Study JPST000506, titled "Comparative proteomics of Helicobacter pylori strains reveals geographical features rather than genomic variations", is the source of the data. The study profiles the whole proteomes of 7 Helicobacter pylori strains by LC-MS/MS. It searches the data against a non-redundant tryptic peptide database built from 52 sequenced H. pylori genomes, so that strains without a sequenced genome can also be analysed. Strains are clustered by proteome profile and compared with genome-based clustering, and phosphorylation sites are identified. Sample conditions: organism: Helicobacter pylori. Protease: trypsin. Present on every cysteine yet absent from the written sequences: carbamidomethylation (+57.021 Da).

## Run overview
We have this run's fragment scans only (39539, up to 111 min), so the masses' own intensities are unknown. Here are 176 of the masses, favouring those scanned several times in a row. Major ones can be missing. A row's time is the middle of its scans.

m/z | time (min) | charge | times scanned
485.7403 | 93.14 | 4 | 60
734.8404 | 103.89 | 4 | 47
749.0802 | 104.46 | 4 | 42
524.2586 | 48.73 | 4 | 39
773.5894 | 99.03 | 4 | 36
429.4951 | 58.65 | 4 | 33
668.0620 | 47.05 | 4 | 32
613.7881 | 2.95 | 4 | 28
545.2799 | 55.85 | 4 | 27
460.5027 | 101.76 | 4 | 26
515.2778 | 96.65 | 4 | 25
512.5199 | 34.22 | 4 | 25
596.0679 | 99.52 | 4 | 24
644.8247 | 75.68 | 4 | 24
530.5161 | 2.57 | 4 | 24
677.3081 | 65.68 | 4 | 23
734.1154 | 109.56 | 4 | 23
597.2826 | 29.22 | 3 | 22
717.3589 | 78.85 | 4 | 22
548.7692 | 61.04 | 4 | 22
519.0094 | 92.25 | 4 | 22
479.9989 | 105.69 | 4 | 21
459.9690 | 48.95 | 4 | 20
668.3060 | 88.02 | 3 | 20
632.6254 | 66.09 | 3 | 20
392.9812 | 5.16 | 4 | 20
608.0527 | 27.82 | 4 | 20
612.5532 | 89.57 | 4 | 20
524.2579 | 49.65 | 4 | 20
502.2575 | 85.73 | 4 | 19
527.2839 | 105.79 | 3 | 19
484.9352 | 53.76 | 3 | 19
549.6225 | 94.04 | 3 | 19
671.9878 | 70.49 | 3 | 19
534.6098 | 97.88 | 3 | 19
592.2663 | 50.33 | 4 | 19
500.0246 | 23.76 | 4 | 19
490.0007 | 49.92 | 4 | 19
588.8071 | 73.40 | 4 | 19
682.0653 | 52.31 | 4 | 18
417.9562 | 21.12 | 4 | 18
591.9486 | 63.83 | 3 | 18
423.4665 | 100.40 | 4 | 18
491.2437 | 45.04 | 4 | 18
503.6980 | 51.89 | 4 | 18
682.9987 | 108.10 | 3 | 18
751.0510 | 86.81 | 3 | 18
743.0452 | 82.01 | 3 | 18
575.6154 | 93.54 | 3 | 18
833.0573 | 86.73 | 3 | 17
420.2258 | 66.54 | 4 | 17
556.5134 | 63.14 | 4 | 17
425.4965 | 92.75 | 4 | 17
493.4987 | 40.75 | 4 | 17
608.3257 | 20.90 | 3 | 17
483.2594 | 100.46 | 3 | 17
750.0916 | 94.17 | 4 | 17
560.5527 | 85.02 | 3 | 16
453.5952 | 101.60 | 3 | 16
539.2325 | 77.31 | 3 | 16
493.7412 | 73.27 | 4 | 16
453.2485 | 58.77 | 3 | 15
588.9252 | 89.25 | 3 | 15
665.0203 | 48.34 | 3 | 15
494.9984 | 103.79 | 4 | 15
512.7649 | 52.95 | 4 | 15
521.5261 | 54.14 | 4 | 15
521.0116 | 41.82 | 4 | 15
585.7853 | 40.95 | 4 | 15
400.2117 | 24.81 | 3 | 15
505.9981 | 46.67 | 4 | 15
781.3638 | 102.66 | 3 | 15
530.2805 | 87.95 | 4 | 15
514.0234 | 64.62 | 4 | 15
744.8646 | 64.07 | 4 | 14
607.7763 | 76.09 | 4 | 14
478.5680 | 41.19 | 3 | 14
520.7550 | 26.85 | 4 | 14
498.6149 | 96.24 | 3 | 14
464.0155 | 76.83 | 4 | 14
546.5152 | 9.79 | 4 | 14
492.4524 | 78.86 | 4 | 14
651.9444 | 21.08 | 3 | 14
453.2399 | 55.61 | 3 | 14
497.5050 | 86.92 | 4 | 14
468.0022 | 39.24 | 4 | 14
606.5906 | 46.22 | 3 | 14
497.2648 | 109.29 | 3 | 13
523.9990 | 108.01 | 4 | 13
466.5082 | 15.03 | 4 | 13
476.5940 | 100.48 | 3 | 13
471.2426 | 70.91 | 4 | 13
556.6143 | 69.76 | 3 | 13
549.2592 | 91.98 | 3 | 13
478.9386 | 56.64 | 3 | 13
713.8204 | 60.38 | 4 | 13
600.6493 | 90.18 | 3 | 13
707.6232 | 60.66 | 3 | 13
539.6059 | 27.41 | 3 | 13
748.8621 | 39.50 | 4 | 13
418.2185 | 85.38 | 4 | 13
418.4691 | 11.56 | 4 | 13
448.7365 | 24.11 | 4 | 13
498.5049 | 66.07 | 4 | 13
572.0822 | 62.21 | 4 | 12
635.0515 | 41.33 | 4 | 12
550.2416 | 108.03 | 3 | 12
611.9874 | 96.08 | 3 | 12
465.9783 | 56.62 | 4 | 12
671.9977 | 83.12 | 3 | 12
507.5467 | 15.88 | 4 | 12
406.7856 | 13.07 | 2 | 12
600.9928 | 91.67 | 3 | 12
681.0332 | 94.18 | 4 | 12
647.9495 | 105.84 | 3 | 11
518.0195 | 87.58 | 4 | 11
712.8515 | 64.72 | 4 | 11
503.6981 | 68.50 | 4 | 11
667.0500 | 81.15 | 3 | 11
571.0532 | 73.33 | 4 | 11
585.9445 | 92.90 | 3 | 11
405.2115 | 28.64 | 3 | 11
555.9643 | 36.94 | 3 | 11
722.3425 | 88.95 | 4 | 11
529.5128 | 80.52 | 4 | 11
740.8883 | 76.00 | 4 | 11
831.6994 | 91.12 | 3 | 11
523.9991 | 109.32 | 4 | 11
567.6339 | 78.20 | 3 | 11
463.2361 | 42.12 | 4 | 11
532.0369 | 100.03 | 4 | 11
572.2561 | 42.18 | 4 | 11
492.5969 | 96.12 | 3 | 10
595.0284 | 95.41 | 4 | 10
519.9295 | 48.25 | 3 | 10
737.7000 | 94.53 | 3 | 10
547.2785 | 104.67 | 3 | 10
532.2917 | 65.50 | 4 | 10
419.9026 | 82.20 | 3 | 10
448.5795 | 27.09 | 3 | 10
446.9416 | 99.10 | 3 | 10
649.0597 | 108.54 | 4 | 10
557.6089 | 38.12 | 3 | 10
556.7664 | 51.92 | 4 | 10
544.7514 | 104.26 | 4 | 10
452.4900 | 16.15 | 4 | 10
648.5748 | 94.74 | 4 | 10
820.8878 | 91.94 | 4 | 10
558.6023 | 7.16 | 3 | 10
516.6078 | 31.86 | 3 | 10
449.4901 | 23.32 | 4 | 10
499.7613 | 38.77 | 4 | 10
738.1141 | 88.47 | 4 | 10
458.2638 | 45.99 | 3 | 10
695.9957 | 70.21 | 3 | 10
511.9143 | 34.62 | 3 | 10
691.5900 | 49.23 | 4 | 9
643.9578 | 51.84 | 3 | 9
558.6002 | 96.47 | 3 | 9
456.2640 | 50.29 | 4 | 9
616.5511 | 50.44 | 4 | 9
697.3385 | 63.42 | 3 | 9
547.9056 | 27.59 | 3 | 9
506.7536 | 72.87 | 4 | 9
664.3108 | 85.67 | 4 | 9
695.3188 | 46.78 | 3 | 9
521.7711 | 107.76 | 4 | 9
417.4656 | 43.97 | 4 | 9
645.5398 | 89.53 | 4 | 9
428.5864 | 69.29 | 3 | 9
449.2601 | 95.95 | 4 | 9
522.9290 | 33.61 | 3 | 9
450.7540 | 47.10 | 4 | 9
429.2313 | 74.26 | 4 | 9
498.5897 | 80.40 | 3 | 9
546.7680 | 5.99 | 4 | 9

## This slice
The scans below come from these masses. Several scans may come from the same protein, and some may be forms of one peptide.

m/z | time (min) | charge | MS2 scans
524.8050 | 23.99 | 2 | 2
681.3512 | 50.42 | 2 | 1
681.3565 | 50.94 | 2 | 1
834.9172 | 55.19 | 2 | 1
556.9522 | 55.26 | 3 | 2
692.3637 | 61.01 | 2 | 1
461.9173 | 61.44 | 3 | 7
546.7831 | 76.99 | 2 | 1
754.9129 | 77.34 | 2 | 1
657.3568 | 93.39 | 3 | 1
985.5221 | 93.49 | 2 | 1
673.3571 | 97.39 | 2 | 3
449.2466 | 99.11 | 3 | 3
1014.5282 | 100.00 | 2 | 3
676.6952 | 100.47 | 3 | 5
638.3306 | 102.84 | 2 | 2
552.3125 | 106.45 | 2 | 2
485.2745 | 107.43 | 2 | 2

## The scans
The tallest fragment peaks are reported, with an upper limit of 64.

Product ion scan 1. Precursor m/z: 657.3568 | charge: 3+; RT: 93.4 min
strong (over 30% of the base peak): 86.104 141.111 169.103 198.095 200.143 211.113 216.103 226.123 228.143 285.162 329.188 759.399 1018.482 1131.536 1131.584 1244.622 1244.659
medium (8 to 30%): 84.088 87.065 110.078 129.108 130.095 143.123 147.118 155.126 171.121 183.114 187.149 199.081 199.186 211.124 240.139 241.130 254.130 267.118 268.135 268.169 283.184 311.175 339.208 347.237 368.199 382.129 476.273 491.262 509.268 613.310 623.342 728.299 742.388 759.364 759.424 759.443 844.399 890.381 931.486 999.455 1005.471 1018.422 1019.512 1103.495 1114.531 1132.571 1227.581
Peak identities: 147.118 y1 +K, 759.399 y6, 931.486 y8 +GD, 1018.482 y9 +S, 1131.584 y10 +L, 1244.659 y11 +L, 228.143 b2 +NL, 285.162 b3 +G, 613.310 b6 +INT, 742.388 y6-NH3, 1114.531 y10-NH3, 211.113 b2-NH3, 268.135 b3-NH3, 200.143 a2, 311.175 internal-INT-H2O, 329.188 internal-INT, 1132.571 y10 iso1
Rank 1: NLGINTLLLSGDNRENVK
Reliability: 99%
Likely also present: APAVLGNNEVDEHFELSK (3+), giving 240.139 b3, 339.208 b4, 347.237 y3, 476.273 y4, 623.342 y5

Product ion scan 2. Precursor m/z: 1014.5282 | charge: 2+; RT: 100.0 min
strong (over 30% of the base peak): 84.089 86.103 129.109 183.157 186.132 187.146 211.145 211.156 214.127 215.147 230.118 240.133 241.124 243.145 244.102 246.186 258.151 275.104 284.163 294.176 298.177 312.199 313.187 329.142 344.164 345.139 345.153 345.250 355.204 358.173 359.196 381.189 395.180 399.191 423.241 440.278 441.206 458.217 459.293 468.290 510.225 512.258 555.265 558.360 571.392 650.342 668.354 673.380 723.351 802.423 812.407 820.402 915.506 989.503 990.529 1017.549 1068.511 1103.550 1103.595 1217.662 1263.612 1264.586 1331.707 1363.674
Peak identities: 246.186 y2 +VK, 345.250 y3 +V, 459.293 y4 +N, 558.360 y5 +V, 673.380 y6 +D, 802.423 y7 +E, 915.506 y8 +L, 1103.595 y10 +ST, 1331.707 y12 +DL, 258.151 b2 +KE, 355.204 b3 +P, 468.290 b4 +I, 812.407 b7 +TQD, 240.133 b2-H2O, 241.124 b2-NH3, 313.187 internal-VNV, 329.142 internal-DVN, 345.139 internal-TQD, 668.354 internal-PITQDL
Rank 1: KEPITQDLSTLEDVNVVK
Reliability: 99%

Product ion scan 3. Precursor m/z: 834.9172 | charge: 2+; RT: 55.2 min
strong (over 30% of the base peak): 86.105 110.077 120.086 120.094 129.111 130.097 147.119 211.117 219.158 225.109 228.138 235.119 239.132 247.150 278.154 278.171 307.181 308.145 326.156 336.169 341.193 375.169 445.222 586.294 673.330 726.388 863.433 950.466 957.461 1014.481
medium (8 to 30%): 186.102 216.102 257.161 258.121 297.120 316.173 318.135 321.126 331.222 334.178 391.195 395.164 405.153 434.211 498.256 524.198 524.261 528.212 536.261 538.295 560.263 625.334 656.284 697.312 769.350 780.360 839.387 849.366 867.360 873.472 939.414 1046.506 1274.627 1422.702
Peak identities: 278.154 y2 +MK, 538.295 y4 +FL, 625.334 y5 +S, 726.388 y6 +T, 863.433 y7 +H, 950.466 y8 +S, 1422.702 y13, 247.150 b2 +VF, 334.178 b3 +S, 391.195 b4 +G, 1046.506 y9-H2O, 524.261 y9-NH3²⁺, 316.173 b3-H2O
Rank 1: VFSGTLNSHTSFLMK
Reliability: 99%

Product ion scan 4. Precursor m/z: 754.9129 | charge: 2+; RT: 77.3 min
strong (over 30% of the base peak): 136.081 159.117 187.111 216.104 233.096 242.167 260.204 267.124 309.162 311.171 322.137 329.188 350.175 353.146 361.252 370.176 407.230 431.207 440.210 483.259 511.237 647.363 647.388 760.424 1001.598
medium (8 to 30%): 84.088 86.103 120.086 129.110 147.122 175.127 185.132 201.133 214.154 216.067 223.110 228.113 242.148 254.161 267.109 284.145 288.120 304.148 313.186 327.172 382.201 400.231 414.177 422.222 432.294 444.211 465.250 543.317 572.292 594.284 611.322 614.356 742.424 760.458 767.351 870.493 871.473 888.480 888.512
Peak identities: 260.204 y2 +IK, 361.252 y3 +T, 432.294 y4 +A, 647.363 y6 +SQ, 760.458 y7 +L, 888.512 y8 +Q, 1001.598 y9 +I, 187.111 b2 +SV, 350.175 b3 +Y, 543.317 y5-NH3, 742.424 y7-H2O, 870.493 y8-H2O, 871.473 y8-NH3, 159.117 a2, 311.171 internal-QLS-H2O, 313.186 internal-AIQ, 329.188 internal-QLS
Rank 1: SVYSAIQLSQATIK
Reliability: 99%

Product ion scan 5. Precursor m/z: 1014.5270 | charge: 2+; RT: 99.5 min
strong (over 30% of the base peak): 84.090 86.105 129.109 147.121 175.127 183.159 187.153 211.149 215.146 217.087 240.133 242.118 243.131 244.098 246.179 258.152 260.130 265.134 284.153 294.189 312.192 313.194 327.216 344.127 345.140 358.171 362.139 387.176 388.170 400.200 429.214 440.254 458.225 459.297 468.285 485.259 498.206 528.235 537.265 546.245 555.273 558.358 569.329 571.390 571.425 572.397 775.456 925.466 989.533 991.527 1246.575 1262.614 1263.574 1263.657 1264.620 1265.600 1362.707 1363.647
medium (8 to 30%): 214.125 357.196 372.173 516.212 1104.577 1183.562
Same precursor as scan 2. Recurring here: that scan's b2, b4, y2, y4 and y5.
Peak identities: 246.179 y2 +VK, 459.297 y4 +NV, 558.358 y5 +V, 258.152 b2 +KE, 468.285 b4 +PI, 569.329 b5 +T, 925.466 b8 +QDL, 240.133 b2-H2O
Rank 1: KEPITQDLSTLEDVNVVK
Reliability: 90%

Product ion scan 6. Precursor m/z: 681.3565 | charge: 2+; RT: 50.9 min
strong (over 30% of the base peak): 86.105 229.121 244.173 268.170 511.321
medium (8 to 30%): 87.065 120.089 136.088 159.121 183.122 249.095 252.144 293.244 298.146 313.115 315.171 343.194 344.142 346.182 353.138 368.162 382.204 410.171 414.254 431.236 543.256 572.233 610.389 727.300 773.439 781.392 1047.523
Peak identities: 244.173 y2 +PK, 414.254 y4 +GL, 511.321 y5 +P, 610.389 y6 +V, 773.439 y7 +Y, 229.121 b2 +LD, 572.233 b5-NH3, 315.171 a3, 410.171 internal-VM[+15.9949]Y
Rank 1: LDNVM[+15.9949]YVPGLPK
Reliability: 90%

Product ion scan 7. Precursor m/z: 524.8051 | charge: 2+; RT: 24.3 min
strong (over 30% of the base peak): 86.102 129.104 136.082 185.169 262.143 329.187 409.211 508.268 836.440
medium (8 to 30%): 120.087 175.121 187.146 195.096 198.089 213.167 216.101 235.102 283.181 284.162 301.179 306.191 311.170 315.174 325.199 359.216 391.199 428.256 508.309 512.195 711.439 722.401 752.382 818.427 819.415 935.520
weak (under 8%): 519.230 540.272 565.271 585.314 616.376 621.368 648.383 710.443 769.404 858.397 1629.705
Peak identities: 262.143 y2 +DK, 409.211 y3 +F, 508.268 y4 +V, 621.368 y5 +I, 722.401 y6 +T, 836.440 y7 +N, 935.520 y8 +V, 213.167 b2 +LV, 428.256 b4 +NT, 129.104 y1-H2O, 391.199 y3-H2O, 818.427 y7-H2O, 819.415 y7-NH3, 185.169 a2, 198.089 internal-NT-H2O, 216.101 internal-NT, 311.170 internal-NTI-H2O, 315.174 internal-VNT, 329.187 internal-NTI
Rank 1: LVNTIVFDK
Reliability: 99%

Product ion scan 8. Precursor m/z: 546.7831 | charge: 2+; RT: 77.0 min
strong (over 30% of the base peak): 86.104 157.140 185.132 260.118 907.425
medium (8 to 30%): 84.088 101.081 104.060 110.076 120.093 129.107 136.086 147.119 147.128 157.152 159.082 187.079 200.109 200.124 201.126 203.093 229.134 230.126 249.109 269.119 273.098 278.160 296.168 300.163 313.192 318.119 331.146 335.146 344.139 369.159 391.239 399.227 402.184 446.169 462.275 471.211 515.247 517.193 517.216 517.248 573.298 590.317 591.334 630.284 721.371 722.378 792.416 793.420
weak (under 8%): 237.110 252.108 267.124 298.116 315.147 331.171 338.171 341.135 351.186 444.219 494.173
Peak identities: 278.160 y2 +MK, 391.239 y3 +L, 462.275 y4 +A, 590.317 y5 +Q, 721.371 y6 +M, 792.416 y7 +A, 907.425 y8 +D, 185.132 b2 +AL, 300.163 b3 +D, 630.284 b6 +AMQ, 573.298 y5-NH3, 157.140 a2, 313.192 internal-QAL, 331.146 internal-AMQ, 402.184 internal-AMQA, 446.169 internal-DAMQ, 722.378 y6 iso1, 793.420 y7 iso1
Rank 1: ALDAMQALMK picked at isotope +1
Reliability: 99%

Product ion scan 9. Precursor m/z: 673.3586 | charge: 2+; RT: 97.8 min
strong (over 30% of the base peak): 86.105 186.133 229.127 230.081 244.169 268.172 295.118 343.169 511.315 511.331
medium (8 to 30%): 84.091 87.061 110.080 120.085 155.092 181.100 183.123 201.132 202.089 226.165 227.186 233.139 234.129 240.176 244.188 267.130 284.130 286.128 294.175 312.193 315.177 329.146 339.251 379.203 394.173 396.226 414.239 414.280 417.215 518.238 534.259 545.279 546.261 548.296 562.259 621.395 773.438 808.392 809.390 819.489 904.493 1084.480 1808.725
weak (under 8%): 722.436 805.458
Compared with scan 6, this peptide measures about 16.00 Da lighter. Shared peaks include that scan's b2, y2, y5 and y7.
Peak identities: 244.169 y2 +PK, 414.280 y4 +GL, 511.331 y5 +P, 773.438 y7 +YV, 904.493 y8 +M, 229.127 b2 +LD, 343.169 b3 +N, 201.132 a2, 315.177 a3, 268.172 internal-PGL, 329.146 internal-DNV, 417.215 internal-YVPG
Rank 1: LDNVMYVPGLPK
Reliability: 99%

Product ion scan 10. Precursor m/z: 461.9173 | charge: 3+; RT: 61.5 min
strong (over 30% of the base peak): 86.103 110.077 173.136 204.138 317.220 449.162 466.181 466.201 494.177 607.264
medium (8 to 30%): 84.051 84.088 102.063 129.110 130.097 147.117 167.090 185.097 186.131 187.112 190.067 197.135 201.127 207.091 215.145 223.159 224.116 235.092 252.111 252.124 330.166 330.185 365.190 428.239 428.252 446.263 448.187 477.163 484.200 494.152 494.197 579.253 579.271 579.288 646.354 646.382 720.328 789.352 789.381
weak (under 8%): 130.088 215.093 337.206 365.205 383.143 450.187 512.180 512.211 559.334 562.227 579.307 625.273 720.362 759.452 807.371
Peak identities: 147.117 y1 +K, 204.138 y2 +G, 317.220 y3 +I, 446.263 y4 +E, 559.334 y5 +I, 646.382 y6 +S, 759.452 y7 +L, 337.206 y9³⁺ +HI, 512.180 b4, 625.273 b5 +I, 130.088 y1-NH3, 187.112 y2-NH3, 428.252 y4-H2O, 494.177 b4-H2O, 607.264 b5-H2O, 720.362 b6-H2O, 807.371 b7-H2O, 484.200 a4, 330.166 internal-SIE, 365.190 internal-NHI
Rank 1: EMNHILSIEIGK
Reliability: 99%

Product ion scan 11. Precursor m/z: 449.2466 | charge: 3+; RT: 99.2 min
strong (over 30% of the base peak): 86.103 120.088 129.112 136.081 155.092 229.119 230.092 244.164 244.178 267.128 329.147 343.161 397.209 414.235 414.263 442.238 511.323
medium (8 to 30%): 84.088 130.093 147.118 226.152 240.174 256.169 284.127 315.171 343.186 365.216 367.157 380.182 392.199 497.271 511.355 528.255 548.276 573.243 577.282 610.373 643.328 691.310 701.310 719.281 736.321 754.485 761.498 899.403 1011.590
The same neutral mass as scan 9, at another charge. Shared peaks include scan 9's b3, y2 and y5.
Peak identities: 147.118 y1 +K, 244.164 y2 +P, 414.263 y4 +GL, 511.323 y5 +P, 256.169 y5²⁺, 610.373 y6 +V, 229.119 b2 +LD, 343.161 b3 +N, 442.238 b4 +V, 736.321 b6 +MY, 226.152 y2-H2O, 719.281 b6-NH3, 315.171 a3, 414.235 a4, 329.147 internal-DNV, 365.216 internal-PGLP
Rank 1: LDNVMYVPGLPK
Reliability: 99%

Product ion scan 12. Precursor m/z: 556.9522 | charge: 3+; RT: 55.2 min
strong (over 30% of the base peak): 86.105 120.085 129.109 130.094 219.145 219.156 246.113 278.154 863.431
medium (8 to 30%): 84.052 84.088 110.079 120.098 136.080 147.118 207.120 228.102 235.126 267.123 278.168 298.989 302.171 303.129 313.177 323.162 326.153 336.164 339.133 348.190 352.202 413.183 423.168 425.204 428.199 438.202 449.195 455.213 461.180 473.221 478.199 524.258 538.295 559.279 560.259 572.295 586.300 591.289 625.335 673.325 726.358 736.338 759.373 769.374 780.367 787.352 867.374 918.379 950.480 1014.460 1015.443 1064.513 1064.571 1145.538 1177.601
Same neutral mass as scan 3, at another charge and at about the same time. Shared peaks include scan 3's y2, y4, y5, y7 and y8.
Peak identities: 147.118 y1 +K, 278.154 y2 +M, 538.295 y4 +FL, 625.335 y5 +S, 313.177 y5²⁺, 726.358 y6 +T, 863.431 y7 +H, 950.480 y8 +S, 1064.513 y9 +N, 1177.601 y10 +L, 524.258 y9-NH3²⁺, 219.145 a2, 348.190 internal-SFL, 413.183 internal-SHTS
Rank 1: VFSGTLNSHTSFLMK
Reliability: 99%

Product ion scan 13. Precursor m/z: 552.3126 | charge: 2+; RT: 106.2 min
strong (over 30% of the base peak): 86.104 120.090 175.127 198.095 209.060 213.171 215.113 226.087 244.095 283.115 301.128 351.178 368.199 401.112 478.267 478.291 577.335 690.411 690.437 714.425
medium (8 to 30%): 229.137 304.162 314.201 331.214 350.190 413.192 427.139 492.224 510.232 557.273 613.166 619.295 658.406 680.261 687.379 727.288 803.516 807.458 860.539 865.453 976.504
Peak identities: 331.214 y3 +VGR, 478.267 y4 +F, 577.335 y5 +V, 690.437 y6 +L, 803.516 y7 +I, 860.539 y8 +G, 244.095 b2 +EN, 215.113 y2-NH3, 226.087 b2-H2O, 304.162 internal-FVG
Rank 1: ENGILVFVGR
Reliability: 99%

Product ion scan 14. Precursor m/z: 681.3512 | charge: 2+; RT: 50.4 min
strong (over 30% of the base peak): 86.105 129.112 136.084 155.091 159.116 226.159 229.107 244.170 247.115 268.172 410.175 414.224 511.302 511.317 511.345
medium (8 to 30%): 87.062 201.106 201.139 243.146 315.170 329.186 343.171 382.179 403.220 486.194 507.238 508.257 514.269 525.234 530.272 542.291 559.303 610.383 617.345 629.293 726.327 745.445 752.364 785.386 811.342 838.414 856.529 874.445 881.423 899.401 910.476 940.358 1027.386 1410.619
Same precursor as scan 6. Shared peaks include that scan's y2, y5 and y6.
Peak identities: 244.170 y2 +PK, 511.317 y5 +PGL, 610.383 y6 +V, 343.171 b3 +LDN, 226.159 y2-H2O, 315.170 a3
Rank 1: LDNVM[+15.9949]YVPGLPK
Reliability: 90%

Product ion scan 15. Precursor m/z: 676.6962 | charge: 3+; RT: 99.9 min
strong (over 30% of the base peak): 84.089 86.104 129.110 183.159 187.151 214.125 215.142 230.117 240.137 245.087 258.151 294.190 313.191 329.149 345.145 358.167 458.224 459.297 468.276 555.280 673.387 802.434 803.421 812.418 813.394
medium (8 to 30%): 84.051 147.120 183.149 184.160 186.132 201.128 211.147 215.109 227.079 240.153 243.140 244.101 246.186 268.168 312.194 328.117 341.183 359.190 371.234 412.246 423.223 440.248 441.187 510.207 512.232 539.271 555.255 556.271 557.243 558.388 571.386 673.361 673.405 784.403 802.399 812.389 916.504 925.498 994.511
Same neutral mass as scan 2, at another charge and at about the same time. Recurring here: scan 2's b2, b7, y2, y4, y6 and y7.
Peak identities: 246.186 y2 +VK, 459.297 y4 +NV, 673.387 y6 +DV, 802.434 y7 +E, 258.151 b2 +KE, 468.276 b4 +PI, 812.418 b7 +TQD, 925.498 b8 +L, 784.403 y7-H2O, 240.137 b2-H2O, 994.511 b9-H2O
Rank 1: KEPITQDLSTLEDVNVVK
Reliability: 90%

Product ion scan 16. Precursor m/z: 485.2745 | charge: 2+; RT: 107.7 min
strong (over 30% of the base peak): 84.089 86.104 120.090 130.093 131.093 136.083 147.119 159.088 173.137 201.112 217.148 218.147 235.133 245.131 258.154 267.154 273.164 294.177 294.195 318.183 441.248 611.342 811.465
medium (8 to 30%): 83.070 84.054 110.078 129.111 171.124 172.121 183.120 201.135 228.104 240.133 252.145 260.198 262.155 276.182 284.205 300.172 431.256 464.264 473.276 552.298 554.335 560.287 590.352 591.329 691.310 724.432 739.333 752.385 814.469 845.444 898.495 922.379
Peak identities: 294.177 y2 +FK, 441.248 y3 +F, 554.335 y4 +L, 611.342 y5 +G, 724.432 y6 +L, 811.465 y7 +S, 898.495 y8 +S
Rank 1: ASSLGLFFK
Reliability: 99%

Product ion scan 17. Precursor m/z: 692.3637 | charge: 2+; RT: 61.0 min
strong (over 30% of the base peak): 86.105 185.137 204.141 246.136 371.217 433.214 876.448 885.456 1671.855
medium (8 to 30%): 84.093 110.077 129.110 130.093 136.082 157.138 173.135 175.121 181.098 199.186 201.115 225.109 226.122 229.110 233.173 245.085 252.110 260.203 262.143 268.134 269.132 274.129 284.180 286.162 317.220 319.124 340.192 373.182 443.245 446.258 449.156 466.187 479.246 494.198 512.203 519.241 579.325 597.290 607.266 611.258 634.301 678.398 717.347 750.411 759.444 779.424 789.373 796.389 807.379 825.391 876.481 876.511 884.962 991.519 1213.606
The same neutral mass as scan 10, in a different charge state and at about the same time. The peaks in common include scan 10's y2, y3, y4 and y7.
Peak identities: 204.141 y2 +GK, 317.220 y3 +I, 446.258 y4 +E, 759.444 y7 +LSI, 512.203 b4, 825.391 b7 +ILS, 371.217 y7-H2O²⁺, 494.198 b4-H2O, 607.266 b5-H2O, 807.379 b7-H2O
Rank 1: EMNHILSIEIGK
Reliability: 90%

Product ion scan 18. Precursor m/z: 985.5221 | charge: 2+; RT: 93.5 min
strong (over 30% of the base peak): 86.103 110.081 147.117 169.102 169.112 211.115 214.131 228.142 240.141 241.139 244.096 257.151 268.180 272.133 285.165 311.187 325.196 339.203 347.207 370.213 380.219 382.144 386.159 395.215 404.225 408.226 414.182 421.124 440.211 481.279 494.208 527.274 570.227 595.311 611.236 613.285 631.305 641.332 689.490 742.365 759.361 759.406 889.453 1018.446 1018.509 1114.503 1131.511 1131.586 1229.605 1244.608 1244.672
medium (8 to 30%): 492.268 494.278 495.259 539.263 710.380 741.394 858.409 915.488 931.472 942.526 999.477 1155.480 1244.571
Same neutral mass as scan 1, at another charge and at about the same time. Recurring here: scan 1's b2, b3, y1, y6, y8, y10 and y11.
Peak identities: 147.117 y1 +K, 759.406 y6, 931.472 y8 +GD, 1018.509 y9 +S, 1131.586 y10 +L, 1244.672 y11 +L, 228.142 b2 +NL, 285.165 b3 +G, 741.394 b14²⁺, 742.365 y6-NH3, 211.115 b2-NH3, 380.219 b4-H2O, 494.278 b5-H2O, 495.259 b5-NH3, 595.311 b6-H2O, 257.151 a3
Rank 1: NLGINTLLLSGDNRENVK
Reliability: 99%

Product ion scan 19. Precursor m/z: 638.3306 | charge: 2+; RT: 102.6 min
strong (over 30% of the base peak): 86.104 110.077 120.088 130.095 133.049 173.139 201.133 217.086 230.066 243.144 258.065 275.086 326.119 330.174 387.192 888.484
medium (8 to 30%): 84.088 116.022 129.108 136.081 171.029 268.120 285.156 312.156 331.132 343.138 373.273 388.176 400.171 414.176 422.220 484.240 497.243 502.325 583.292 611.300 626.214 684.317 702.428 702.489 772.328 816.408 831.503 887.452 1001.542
Peak identities: 373.273 y3 +LLK, 502.325 y4 +E, 702.428 y6 +SL, 831.503 y7 +E, 888.484 y8 +G, 275.086 b2 +CN, 388.176 b3 +L
Rank 1: CNLGESLELLK
Reliability: 99%

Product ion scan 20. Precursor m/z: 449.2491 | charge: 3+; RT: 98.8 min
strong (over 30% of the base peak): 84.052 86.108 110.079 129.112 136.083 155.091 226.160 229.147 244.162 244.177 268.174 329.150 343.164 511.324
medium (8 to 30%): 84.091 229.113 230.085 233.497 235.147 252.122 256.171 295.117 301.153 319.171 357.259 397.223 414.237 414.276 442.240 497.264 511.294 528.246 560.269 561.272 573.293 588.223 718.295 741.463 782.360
The same precursor as scan 11 and at about the same time. Recurring here: that scan's b2, b3, b4, y2, y5 and y5²⁺.
Peak identities: 244.162 y2 +PK, 357.259 y3 +L, 414.276 y4 +G, 511.324 y5 +P, 256.171 y5²⁺, 229.113 b2 +LD, 343.164 b3 +N, 442.240 b4 +V, 573.293 b5 +M, 226.160 y2-H2O, 718.295 b6-H2O, 414.237 a4, 329.150 internal-DNV
Rank 1: LDNVMYVPGLPK
Reliability: 99%

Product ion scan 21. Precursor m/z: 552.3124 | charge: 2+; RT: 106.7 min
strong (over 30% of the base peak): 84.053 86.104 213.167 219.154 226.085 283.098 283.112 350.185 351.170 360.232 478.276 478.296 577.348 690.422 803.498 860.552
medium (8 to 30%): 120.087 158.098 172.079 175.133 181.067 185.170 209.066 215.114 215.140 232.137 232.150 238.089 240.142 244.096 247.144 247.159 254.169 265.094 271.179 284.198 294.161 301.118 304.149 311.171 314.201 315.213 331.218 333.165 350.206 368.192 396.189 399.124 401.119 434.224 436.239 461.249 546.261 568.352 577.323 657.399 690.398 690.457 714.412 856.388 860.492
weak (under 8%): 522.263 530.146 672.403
The same precursor as scan 13. Shared peaks include that scan's b2, y3, y4, y5, y6, y7 and y8.
Peak identities: 232.137 y2 +GR, 331.218 y3 +V, 478.276 y4 +F, 577.348 y5 +V, 690.422 y6 +L, 803.498 y7 +I, 860.552 y8 +G, 244.096 b2 +EN, 301.118 b3 +G, 158.098 y1-NH3, 215.114 y2-NH3, 461.249 y4-NH3, 226.085 b2-H2O, 283.098 b3-H2O, 396.189 b4-H2O, 284.198 internal-GIL, 360.232 internal-LVF
Rank 1: ENGILVFVGR
Reliability: 99%

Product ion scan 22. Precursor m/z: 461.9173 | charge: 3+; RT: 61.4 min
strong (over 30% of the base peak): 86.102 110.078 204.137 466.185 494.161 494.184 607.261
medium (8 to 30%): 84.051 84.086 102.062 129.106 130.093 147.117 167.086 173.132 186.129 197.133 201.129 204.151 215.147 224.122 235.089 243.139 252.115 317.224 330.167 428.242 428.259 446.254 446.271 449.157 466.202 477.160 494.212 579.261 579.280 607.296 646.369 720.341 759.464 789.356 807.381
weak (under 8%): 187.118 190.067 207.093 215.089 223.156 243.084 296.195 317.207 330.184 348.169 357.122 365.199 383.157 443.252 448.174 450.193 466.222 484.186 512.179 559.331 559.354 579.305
Same precursor as scan 10 and at about the same time. The peaks in common include that scan's b4, y1, y2, y3, y4, y6 and y7.
Peak identities: 147.117 y1 +K, 204.137 y2 +G, 317.224 y3 +I, 446.254 y4 +E, 559.354 y5 +I, 646.369 y6 +S, 759.464 y7 +L, 512.179 b4, 129.106 y1-H2O, 186.129 y2-H2O, 428.259 y4-H2O, 243.084 b2-H2O, 357.122 b3-H2O, 494.184 b4-H2O, 607.261 b5-H2O, 720.341 b6-H2O, 807.381 b7-H2O, 330.167 internal-SIE, 365.199 internal-NHI, 383.157 internal-MNH, 443.252 internal-LSIE
Rank 1: EMNHILSIEIGK
Reliability: 99%

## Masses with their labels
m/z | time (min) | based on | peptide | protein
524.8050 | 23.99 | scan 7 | LVNTIVFDK | copA
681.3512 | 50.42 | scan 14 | LDNVM[+15.9949]YVPGLPK | acsA
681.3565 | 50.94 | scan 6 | LDNVM[+15.9949]YVPGLPK | acsA
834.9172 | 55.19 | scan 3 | VFSGTLNSHTSFLMK | copA
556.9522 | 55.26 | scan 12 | VFSGTLNSHTSFLMK | copA
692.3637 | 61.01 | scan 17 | EMNHILSIEIGK | acsA
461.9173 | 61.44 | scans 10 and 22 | EMNHILSIEIGK | acsA
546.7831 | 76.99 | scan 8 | ALDAMQALMK picked at isotope +1 | copA
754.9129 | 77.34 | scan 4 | SVYSAIQLSQATIK | a variant or close relative of copA
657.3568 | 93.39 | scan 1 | NLGINTLLLSGDNRENVK | a variant or close relative of copA
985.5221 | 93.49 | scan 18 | NLGINTLLLSGDNRENVK | a variant or close relative of copA
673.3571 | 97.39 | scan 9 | LDNVMYVPGLPK | acsA
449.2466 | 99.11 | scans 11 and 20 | LDNVMYVPGLPK | acsA
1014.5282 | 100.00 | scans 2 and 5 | KEPITQDLSTLEDVNVVK | acsA
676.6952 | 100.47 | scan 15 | KEPITQDLSTLEDVNVVK | acsA
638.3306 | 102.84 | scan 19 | CNLGESLELLK | acsA
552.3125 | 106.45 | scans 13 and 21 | ENGILVFVGR | copA
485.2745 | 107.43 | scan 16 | ASSLGLFFK | copA

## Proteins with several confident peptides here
- Scans 1, 3, 4, 7, 8, 12, 13, 16, 18 and 21: 7 peptides of Copper-transporting ATPase (copA, O08462) or of its close relatives.
- Scans 2, 5, 6, 9, 10, 11, 14, 15, 17, 19, 20 and 22: 4 peptides of Acetyl-coenzyme A synthetase (acsA, O25686). These scans cover residues 581-603, 607-618 and 635-652 of its 662 residues.